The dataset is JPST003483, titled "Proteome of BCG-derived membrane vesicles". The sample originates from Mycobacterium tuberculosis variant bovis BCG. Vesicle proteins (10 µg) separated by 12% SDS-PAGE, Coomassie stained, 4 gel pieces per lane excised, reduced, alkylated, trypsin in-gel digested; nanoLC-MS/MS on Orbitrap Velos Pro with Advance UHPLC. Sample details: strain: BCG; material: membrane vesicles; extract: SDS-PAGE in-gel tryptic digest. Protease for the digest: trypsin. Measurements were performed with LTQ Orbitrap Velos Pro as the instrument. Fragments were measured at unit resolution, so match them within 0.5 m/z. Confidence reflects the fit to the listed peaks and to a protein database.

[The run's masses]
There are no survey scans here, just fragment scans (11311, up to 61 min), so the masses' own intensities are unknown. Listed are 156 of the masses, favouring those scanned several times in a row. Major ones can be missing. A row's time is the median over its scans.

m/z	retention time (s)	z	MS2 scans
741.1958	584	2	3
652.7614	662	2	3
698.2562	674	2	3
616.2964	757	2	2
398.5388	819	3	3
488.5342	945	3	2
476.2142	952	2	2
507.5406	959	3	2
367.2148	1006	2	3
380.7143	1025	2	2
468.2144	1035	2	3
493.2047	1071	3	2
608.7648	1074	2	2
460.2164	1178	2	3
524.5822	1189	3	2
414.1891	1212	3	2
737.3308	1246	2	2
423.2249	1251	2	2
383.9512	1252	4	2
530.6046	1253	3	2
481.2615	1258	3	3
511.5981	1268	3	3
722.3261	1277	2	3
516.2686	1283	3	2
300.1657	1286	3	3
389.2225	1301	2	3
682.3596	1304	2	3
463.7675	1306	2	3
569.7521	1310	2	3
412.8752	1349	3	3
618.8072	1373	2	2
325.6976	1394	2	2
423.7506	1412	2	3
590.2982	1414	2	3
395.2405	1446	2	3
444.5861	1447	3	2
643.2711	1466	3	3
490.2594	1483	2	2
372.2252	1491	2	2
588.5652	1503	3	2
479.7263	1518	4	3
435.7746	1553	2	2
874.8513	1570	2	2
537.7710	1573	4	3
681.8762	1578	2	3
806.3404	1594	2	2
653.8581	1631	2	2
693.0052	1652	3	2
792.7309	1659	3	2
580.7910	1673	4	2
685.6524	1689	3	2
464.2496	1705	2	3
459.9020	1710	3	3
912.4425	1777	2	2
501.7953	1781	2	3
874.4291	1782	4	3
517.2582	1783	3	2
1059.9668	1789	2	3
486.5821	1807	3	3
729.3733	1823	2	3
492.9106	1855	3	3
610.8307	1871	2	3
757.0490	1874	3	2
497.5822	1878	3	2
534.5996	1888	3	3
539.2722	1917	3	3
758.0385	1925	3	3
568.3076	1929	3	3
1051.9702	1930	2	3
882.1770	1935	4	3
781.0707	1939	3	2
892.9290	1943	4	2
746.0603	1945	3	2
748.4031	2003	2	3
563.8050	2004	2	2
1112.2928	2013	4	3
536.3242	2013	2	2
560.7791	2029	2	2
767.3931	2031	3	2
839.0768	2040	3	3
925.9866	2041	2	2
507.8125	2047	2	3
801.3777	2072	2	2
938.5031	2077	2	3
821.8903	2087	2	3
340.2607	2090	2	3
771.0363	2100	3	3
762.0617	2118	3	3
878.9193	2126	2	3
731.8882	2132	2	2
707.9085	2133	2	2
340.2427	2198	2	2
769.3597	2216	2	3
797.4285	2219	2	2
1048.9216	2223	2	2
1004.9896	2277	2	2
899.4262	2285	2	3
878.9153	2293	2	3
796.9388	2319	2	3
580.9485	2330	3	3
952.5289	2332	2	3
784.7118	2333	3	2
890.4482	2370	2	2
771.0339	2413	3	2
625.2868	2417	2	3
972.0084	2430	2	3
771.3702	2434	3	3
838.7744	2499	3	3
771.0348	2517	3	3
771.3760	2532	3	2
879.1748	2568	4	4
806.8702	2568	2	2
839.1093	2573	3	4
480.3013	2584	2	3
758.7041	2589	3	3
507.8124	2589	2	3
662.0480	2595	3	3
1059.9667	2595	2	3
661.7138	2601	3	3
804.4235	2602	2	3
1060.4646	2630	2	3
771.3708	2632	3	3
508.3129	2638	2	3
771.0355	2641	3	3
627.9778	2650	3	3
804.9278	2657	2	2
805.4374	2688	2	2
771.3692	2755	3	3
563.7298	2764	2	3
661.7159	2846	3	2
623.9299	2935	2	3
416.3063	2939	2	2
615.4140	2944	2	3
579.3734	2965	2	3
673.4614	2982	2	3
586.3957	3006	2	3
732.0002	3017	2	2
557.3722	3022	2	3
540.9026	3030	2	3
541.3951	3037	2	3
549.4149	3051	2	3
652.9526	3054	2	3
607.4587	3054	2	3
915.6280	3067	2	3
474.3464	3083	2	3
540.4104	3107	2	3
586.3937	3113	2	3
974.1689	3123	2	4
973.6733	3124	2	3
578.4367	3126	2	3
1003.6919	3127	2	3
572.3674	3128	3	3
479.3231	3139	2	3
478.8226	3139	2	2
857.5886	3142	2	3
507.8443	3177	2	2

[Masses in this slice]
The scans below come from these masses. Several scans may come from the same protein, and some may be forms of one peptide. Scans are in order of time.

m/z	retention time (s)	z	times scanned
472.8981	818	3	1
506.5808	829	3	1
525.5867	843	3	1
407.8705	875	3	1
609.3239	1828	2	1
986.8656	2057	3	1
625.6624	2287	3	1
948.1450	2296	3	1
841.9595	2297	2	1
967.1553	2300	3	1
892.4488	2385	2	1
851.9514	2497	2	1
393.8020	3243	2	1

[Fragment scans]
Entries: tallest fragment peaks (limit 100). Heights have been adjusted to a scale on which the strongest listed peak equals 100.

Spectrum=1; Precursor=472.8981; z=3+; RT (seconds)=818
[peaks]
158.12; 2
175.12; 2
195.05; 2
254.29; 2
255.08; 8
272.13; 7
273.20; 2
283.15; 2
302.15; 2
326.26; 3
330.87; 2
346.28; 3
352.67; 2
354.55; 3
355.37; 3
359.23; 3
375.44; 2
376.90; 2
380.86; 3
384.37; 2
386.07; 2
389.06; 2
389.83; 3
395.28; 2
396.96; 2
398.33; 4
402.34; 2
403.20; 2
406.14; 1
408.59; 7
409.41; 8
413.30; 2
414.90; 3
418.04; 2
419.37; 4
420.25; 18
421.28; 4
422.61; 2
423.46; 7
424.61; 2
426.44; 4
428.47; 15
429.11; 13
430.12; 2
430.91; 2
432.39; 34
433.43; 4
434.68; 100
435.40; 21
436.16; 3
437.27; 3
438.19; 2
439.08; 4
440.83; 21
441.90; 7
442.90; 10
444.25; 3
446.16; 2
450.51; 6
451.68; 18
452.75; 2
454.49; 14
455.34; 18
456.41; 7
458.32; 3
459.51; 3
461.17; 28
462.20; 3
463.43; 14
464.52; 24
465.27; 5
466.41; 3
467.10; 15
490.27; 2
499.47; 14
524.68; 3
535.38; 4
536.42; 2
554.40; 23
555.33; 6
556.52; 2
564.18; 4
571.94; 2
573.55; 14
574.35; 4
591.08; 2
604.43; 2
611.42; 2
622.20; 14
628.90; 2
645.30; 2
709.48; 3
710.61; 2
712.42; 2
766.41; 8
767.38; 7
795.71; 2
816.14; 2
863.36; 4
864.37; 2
Proposed sequence: DRPGKPGSSDTSGR, confident
Source protein: ATP synthase subunit beta (atpD, P9WPU5)
Assignments: 434.68 is y13^3 | 432.39 is y9^2 | 554.40 is b5 | 420.25 is y4 | 467.10 is precursor-H2O^3 | 573.55 is y12^2 | 622.20 is y6 or b13^2 | 499.47 is b10^2 | 766.41 is y8 | 272.13 is b2 | 555.33 is b5 13C | 863.36 is y9 | 421.28 is y4 13C | 535.38 is y5 | 709.48 is y7 | 175.12 is y1 | 864.37 is y9 13C | 536.42 is y5 13C

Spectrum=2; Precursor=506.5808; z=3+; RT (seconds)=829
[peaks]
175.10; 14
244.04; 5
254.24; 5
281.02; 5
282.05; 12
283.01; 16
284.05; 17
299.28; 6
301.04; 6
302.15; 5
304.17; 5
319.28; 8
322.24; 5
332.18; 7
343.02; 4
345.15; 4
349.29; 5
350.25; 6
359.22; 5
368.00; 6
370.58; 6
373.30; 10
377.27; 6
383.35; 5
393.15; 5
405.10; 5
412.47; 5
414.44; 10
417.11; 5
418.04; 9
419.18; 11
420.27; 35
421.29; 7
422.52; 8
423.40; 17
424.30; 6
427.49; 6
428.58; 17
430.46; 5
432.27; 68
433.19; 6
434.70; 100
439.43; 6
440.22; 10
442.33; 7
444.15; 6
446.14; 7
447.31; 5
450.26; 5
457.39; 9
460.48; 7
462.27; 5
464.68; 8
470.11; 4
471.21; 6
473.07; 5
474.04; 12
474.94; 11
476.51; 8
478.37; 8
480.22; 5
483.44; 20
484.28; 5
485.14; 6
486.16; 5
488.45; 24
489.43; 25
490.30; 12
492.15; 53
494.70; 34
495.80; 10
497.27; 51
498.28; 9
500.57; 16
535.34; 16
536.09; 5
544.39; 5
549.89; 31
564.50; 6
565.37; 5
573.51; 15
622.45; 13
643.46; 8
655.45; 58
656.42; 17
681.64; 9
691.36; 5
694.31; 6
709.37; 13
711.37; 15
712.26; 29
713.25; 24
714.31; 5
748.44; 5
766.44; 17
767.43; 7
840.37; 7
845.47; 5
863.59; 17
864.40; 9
Relative to scan 1, this peptide measures about 101.05 Da heavier. Recurring here: scan 1's y4, y5, y7, y8, y9, y9^2, y12^2 and y13^3. Moved by the same mass, divided by the ion's charge: scan 1's b2 to 373.30 (b3 here), b5 to 655.45 (b6 here), b10^2 to 549.89 (b11^2 here).
Proposed sequence: TDRPGKPGSSDTSGR, confident
Source protein: ATP synthase subunit beta (atpD, P9WPU5)
Assignments: 434.70 is y13^3 | 432.27 is y9^2 | 655.45 is b6 | 492.15 is b10^2 | 420.27 is y4 | 549.89 is b11^2 | 483.44 is b10-H2O^2 | 423.40 is y9-H2O^2 | 766.44 is y8 | 863.59 is y9 | 656.42 is b6 13C | 535.34 is y5 | 573.51 is y12^2 | 175.10 is y1 | 622.45 is y6 | 709.37 is y7 | 373.30 is b3 | 864.40 is y9 13C | 319.28 is y3 | 767.43 is y8 13C | 421.29 is y4 13C

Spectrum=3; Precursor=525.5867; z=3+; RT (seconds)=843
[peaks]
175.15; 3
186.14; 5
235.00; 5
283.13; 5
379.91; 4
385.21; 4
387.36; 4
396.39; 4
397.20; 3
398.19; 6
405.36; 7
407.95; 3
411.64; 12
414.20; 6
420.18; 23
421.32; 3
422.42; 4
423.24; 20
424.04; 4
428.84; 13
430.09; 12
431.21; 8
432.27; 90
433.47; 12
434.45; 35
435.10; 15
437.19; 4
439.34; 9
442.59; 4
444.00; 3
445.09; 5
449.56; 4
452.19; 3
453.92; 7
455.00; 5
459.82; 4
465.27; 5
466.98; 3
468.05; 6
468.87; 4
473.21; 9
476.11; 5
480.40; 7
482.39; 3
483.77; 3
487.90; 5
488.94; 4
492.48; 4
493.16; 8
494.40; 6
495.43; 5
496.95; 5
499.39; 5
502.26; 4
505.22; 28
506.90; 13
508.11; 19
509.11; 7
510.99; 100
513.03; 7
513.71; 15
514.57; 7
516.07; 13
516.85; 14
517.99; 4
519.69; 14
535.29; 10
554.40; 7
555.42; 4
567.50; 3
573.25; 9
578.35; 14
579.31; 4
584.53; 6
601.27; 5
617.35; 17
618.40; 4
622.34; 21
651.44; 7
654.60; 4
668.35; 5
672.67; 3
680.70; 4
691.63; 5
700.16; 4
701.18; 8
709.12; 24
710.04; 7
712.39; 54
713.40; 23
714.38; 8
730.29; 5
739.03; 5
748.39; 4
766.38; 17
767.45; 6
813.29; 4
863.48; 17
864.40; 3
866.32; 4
Compared with scan 2, this peptide measures about 57.02 Da heavier. Recurring here: that scan's y1, y4, y5, y6, y8, y9, y9^2 and y12^2. Moved by the same mass, divided by the ion's charge: scan 2's b3 to 430.09, b6 to 712.39, b11^2 to 578.35.
Proposed sequence: (+57.02)-TDRPGKPGSSDTSGR, likely
Source protein: ATP synthase subunit beta (atpD, P9WPU5), if the peptide is right
Assignments: 432.27 is y9^2 | 712.39 is b6 | 709.12 is y14^2 or y7 | 713.40 is b6 13C | 420.18 is y4 | 622.34 is y6 | 863.48 is y9 | 766.38 is y8 | 519.69 is precursor-H2O^3 | 578.35 is b11^2 | 430.09 is b3 | 535.29 is y5 | 573.25 is y12^2 | 473.21 is y14^3 | 701.18 is b14^2 | 767.45 is y8 13C | 421.32 is y4 13C | 864.40 is y9 13C | 175.15 is y1

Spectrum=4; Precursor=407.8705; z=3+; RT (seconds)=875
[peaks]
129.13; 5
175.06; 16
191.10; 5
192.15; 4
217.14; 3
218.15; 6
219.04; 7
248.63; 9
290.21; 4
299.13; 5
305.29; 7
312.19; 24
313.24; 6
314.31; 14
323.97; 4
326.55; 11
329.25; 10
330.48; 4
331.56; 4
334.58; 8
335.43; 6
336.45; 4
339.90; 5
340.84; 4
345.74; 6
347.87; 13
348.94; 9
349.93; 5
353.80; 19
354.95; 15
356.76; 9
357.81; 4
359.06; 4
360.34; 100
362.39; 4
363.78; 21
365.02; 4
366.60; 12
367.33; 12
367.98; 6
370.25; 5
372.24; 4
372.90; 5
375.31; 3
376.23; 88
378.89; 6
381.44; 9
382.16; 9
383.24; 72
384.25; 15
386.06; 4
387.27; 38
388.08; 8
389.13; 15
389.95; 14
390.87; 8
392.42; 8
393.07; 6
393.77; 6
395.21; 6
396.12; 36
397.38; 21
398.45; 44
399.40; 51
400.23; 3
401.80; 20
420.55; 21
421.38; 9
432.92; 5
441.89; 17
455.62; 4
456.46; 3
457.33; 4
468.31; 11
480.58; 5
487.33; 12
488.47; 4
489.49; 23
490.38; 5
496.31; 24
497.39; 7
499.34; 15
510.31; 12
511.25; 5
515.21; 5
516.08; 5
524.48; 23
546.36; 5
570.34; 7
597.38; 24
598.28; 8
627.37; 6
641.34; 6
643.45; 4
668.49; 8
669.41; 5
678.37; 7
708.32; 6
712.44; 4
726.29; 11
Proposed sequence: none found

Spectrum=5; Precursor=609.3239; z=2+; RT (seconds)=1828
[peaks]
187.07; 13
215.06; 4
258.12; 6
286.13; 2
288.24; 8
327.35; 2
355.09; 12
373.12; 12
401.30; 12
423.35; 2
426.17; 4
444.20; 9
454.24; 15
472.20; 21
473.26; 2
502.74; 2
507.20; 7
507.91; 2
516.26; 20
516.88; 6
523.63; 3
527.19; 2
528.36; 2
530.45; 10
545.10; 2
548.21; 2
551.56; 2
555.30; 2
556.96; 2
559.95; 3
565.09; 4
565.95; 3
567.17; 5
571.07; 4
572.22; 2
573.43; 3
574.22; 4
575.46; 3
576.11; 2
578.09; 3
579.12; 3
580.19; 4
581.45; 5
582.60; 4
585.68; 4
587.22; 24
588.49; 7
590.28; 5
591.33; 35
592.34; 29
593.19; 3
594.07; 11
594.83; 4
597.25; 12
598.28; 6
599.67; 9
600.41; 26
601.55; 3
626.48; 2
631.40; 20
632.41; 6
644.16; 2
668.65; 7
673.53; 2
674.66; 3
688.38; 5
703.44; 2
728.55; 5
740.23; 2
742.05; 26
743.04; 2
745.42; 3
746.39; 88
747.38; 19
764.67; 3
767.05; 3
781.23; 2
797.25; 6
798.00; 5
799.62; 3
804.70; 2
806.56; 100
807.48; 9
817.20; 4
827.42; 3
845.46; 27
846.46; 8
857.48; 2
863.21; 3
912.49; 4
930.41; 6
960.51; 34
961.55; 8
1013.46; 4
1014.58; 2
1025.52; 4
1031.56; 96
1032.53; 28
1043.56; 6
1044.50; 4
Proposed sequence: SVADVDTELLR, confident
Source protein: Glutamine-dependent NAD(+) synthetase (nadE, P9WJJ3)
Assignments: 1031.56 is y9 | 746.39 is y6 | 960.51 is y8 | 1032.53 is y9 13C | 845.46 is y7 | 600.41 is precursor-H2O^2 | 587.22 is b6 | 472.20 is b5 | 631.40 is y5 | 516.26 is y9^2 | 747.38 is y6 13C | 454.24 is b5-H2O | 187.07 is b2 | 355.09 is b4-H2O | 373.12 is b4 | 401.30 is y3 | 530.45 is y4 | 444.20 is a5 | 961.55 is y8 13C | 846.46 is y7 13C | 288.24 is y2 | 632.41 is y5 13C | 258.12 is b3 | 1043.56 is b10 | 930.41 is b9 | 688.38 is b7 | 1025.52 is b10-H2O | 912.49 is b9-H2O | 1044.50 is b10 13C | 827.42 is y7-H2O | 473.26 is b5 13C

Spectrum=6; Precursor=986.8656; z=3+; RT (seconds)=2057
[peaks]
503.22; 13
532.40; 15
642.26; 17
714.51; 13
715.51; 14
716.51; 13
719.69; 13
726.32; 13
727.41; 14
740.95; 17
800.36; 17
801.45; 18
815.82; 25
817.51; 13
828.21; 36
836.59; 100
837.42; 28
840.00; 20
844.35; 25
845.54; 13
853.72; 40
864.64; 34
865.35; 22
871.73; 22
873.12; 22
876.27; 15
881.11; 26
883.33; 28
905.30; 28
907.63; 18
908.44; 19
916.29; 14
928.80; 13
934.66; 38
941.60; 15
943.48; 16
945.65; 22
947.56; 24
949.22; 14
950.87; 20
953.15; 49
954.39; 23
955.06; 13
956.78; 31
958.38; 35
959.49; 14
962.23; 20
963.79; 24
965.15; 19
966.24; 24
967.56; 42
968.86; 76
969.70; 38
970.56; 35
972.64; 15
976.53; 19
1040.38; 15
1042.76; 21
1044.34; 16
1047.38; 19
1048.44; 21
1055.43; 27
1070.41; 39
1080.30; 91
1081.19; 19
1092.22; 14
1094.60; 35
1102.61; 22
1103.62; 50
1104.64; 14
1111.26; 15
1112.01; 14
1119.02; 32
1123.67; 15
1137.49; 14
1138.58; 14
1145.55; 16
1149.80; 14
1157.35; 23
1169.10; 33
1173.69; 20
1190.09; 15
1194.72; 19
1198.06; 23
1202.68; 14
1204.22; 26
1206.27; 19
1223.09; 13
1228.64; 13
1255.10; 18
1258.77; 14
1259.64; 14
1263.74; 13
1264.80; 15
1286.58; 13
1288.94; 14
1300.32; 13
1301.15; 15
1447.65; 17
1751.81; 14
Proposed sequence: no peptide assigned

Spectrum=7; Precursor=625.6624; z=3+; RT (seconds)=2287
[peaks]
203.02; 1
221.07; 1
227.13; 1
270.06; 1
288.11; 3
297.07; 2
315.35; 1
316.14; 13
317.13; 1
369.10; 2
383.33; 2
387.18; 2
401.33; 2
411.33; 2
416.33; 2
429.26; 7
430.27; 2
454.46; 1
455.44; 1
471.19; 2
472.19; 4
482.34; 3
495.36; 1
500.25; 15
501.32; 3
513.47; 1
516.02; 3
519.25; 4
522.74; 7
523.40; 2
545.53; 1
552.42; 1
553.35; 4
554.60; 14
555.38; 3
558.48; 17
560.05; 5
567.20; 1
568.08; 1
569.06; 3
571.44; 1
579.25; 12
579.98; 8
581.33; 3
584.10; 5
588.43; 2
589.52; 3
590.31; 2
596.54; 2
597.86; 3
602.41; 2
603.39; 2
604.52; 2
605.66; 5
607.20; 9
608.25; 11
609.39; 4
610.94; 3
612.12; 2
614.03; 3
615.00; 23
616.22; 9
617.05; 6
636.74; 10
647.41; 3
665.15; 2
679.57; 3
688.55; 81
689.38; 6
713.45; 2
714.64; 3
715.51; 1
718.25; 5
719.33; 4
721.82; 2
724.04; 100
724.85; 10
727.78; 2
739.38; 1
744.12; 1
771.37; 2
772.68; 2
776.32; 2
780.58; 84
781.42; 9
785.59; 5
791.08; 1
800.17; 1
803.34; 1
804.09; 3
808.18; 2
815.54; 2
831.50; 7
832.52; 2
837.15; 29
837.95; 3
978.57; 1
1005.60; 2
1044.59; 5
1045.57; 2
Proposed sequence: SDILAFALPGFATGEHTK, probable
Source protein: Glutamine-dependent NAD(+) synthetase (nadE, P9WJJ3)
Assignments: 724.04 is y14^2 | 780.58 is y15^2 | 688.55 is y13^2 | 837.15 is y16^2 | 615.00 is y12^2 | 500.25 is b5 | 316.14 is b3 | 579.25 is y11^2 | 429.26 is b4 | 831.50 is b8 | 522.74 is y10^2 | 1044.59 is y10 | 718.25 is b7 | 553.35 is y5-H2O | 647.41 is b6 | 501.32 is b5 13C | 482.34 is b5-H2O | 288.11 is a3 | 1045.57 is y10 13C | 832.52 is b8 13C | 430.27 is b4 13C

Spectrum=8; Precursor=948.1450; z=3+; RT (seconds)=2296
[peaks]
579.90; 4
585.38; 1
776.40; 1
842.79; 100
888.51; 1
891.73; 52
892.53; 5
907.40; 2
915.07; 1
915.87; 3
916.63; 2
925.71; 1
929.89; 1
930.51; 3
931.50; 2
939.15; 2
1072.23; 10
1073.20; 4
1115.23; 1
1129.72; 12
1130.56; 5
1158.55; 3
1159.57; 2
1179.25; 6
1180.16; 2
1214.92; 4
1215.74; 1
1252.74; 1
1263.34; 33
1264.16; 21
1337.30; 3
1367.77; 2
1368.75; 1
Proposed sequence: GIFPAVDPLASSSTILDPSVVGDEHYR, probable
Source protein: ATP synthase subunit beta (atpD, P9WPU5)
Assignments: 842.79 is b17^2 or y24^3 | 891.73 is b18^2 or y25^3 | 1263.34 is y24^2 | 1129.72 is y21^2 | 1072.23 is y20^2 | 1179.25 is y22^2 | 579.90 is y10^2 | 1214.92 is y23^2 | 1158.55 is y10 | 1159.57 is y10 13C

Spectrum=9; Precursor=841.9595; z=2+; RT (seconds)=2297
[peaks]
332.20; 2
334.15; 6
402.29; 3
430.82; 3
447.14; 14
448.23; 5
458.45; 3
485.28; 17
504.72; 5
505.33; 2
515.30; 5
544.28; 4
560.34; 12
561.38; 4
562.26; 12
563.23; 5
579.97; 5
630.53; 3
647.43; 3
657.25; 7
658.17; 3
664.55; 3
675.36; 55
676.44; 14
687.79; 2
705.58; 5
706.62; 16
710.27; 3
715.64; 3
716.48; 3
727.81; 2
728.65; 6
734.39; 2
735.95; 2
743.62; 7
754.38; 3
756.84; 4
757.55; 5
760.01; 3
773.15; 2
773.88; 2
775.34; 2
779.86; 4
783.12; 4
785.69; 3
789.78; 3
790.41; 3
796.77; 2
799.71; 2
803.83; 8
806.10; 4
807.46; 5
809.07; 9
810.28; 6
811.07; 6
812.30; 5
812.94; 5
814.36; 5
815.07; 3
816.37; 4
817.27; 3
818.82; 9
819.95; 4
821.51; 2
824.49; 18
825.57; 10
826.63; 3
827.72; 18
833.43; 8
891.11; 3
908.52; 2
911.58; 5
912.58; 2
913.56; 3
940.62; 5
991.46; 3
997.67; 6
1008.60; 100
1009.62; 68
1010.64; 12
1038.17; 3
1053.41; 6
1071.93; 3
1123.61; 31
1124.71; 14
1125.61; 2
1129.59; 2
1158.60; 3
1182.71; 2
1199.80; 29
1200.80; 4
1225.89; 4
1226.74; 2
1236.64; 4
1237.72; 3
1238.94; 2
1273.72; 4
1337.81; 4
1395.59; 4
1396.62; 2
Proposed sequence: IDFALDPPAGDIGLLR, confident
Source protein: Glutamine-dependent NAD(+) synthetase (nadE, P9WJJ3)
Assignments: 1008.60 is y10 | 1009.62 is y10 13C | 675.36 is b6 | 1123.61 is y11 | 676.44 is b6 13C | 1124.71 is y11 13C | 447.14 is b4 | 562.26 is y11^2 | 560.34 is b5 | 657.25 is b6-H2O | 940.62 is b9 | 911.58 is y9 | 448.23 is b4 13C | 1236.64 is y12 | 561.38 is b5 13C | 1237.72 is y12 13C | 754.38 is b7-H2O | 458.45 is y4 | 658.17 is b6-H2O 13C | 647.43 is a6

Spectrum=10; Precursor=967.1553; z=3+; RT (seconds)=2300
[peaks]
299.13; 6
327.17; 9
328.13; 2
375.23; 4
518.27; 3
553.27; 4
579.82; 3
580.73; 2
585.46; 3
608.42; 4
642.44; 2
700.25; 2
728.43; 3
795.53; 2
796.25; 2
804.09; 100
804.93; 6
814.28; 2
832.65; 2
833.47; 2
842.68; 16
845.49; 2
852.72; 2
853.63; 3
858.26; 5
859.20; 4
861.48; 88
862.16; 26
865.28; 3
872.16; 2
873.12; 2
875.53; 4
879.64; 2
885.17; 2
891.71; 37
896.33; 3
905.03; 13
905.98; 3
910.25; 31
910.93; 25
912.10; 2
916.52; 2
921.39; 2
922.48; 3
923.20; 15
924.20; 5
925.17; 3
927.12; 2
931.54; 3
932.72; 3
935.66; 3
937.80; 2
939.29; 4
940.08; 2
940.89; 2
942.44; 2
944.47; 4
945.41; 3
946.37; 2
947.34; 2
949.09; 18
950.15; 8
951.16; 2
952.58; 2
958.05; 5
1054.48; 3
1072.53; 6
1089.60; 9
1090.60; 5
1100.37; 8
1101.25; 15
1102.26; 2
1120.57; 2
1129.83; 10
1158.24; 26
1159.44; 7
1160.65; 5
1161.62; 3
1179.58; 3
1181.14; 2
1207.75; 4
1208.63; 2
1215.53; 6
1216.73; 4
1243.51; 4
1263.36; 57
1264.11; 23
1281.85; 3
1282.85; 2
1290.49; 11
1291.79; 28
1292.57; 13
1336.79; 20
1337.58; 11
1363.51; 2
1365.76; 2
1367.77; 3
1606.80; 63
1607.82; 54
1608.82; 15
Proposed sequence: GIFPAVDPLASSSTILDPSVVGDEH(+57.02)YR, unlikely; alternatively GIFPAVDPLASSSTILDPSVVGDE(+57.02)HYR, unlikely
The site of the modification is ambiguous.
Source protein: ATP synthase subunit beta (atpD, P9WPU5), if the peptide is right
Assignments (top candidate): 861.48 is y24^3 | 891.71 is b18^2 | 910.25 is b9 or y25^3 | 1291.79 is y24^2 | 1158.24 is y21^2 | 842.68 is b17^2 | 1215.53 is y10 | 1207.75 is y22^2 | 1281.85 is b25^2 | 585.46 is b6

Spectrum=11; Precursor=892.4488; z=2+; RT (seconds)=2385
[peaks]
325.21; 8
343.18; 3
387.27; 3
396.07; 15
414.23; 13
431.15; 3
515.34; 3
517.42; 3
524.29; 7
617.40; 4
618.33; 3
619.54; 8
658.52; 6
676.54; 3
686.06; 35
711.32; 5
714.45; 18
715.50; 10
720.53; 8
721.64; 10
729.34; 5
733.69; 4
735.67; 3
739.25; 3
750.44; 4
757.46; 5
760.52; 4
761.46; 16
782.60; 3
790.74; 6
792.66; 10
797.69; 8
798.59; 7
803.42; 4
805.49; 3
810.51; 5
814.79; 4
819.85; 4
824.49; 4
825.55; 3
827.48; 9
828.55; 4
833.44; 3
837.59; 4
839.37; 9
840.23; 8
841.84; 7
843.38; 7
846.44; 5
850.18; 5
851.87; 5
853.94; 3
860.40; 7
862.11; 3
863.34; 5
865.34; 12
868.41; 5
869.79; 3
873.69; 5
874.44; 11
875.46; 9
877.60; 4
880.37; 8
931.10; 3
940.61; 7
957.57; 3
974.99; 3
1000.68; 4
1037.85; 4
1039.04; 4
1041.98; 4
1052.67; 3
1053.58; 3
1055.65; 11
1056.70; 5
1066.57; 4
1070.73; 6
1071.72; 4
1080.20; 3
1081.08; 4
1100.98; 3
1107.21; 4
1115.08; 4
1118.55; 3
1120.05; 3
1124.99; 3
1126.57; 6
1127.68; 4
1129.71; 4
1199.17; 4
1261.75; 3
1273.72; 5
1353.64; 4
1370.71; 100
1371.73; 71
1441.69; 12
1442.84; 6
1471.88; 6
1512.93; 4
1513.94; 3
Proposed sequence: unidentified

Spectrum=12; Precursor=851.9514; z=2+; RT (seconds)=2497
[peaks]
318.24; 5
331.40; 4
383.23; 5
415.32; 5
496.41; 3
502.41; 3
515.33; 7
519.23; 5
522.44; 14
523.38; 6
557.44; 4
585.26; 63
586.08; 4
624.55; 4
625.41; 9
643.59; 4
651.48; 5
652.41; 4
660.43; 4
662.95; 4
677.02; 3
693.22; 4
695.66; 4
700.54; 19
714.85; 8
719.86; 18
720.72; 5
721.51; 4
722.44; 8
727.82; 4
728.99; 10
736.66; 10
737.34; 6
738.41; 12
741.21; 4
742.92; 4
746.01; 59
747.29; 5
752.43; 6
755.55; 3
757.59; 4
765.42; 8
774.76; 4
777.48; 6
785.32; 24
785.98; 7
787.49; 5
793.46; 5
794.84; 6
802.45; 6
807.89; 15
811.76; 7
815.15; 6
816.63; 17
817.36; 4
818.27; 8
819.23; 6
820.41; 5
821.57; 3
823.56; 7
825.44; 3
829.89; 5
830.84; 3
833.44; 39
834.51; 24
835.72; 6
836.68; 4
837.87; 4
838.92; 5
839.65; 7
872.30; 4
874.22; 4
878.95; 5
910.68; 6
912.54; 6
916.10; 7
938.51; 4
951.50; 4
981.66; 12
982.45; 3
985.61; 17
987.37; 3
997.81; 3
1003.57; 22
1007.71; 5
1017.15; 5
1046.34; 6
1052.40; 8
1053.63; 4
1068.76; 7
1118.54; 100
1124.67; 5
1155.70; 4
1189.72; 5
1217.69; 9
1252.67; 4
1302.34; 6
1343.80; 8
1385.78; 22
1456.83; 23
Proposed sequence: GIFPAVDPLASSSTILD, confident
Source protein: ATP synthase subunit beta (atpD, P9WPU5)
Assignments: 1118.54 is y11 | 585.26 is b6 | 1456.83 is b15 | 1003.57 is y10 | 1385.78 is y14 | 700.54 is b7 | 985.61 is y10-H2O | 981.66 is b10 | 1217.69 is y12 | 1343.80 is b14 | 722.44 is y7 | 1068.76 is b11 | 910.68 is b9 | 793.46 is y8 | 415.32 is b4 | 318.24 is b3 | 1155.70 is b12 | 557.44 is a6 | 586.08 is b6 13C

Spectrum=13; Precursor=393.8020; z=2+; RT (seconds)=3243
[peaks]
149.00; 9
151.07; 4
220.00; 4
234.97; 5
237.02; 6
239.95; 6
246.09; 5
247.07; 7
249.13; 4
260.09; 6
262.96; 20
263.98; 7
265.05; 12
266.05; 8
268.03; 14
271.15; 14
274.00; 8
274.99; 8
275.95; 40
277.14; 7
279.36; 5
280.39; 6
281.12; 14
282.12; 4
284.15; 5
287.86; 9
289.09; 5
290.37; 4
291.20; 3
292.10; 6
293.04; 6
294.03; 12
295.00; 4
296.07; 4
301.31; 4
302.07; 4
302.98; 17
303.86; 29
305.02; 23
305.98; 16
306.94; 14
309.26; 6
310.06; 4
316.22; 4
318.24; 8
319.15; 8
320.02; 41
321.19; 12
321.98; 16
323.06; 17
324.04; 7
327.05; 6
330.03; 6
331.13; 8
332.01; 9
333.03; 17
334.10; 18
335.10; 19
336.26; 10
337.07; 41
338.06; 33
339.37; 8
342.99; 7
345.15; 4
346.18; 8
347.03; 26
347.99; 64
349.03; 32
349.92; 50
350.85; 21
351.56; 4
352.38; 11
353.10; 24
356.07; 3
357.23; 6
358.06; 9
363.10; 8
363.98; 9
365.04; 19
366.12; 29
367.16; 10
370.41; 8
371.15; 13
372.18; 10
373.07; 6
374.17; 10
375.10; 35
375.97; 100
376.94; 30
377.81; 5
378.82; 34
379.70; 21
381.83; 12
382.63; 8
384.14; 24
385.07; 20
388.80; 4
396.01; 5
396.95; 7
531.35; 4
Proposed sequence: unidentified

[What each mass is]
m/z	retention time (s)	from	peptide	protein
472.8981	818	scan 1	DRPGKPGSSDTSGR	atpD
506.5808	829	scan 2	TDRPGKPGSSDTSGR	atpD
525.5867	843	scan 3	(+57.02)-TDRPGKPGSSDTSGR (uncertain)	atpD, if the peptide is right
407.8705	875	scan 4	unknown	-
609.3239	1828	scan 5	SVADVDTELLR	nadE
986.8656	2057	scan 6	unknown	-
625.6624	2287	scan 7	SDILAFALPGFATGEHTK	nadE
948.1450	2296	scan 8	GIFPAVDPLASSSTILDPSVVGDEHYR	atpD
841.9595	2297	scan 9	IDFALDPPAGDIGLLR	nadE
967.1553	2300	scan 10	GIFPAVDPLASSSTILDPSVVGDEH(+57.02)YR (only a guess)	atpD, if the peptide is right
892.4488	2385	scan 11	unknown	-
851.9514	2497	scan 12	GIFPAVDPLASSSTILD	atpD
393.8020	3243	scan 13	unknown	-

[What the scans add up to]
- Scans 1, 2, 8 and 12: 4 peptides of ATP synthase subunit beta (atpD, P9WPU5). These scans cover residues 8-22 and 352-378 of its 486 residues. Scans 3 and 10 may belong here too.
- Scans 5, 7 and 9: 3 peptides of Glutamine-dependent NAD(+) synthetase (nadE, P9WJJ3). These scans cover residues 270-280, 306-321 and 392-409 of its 679 residues.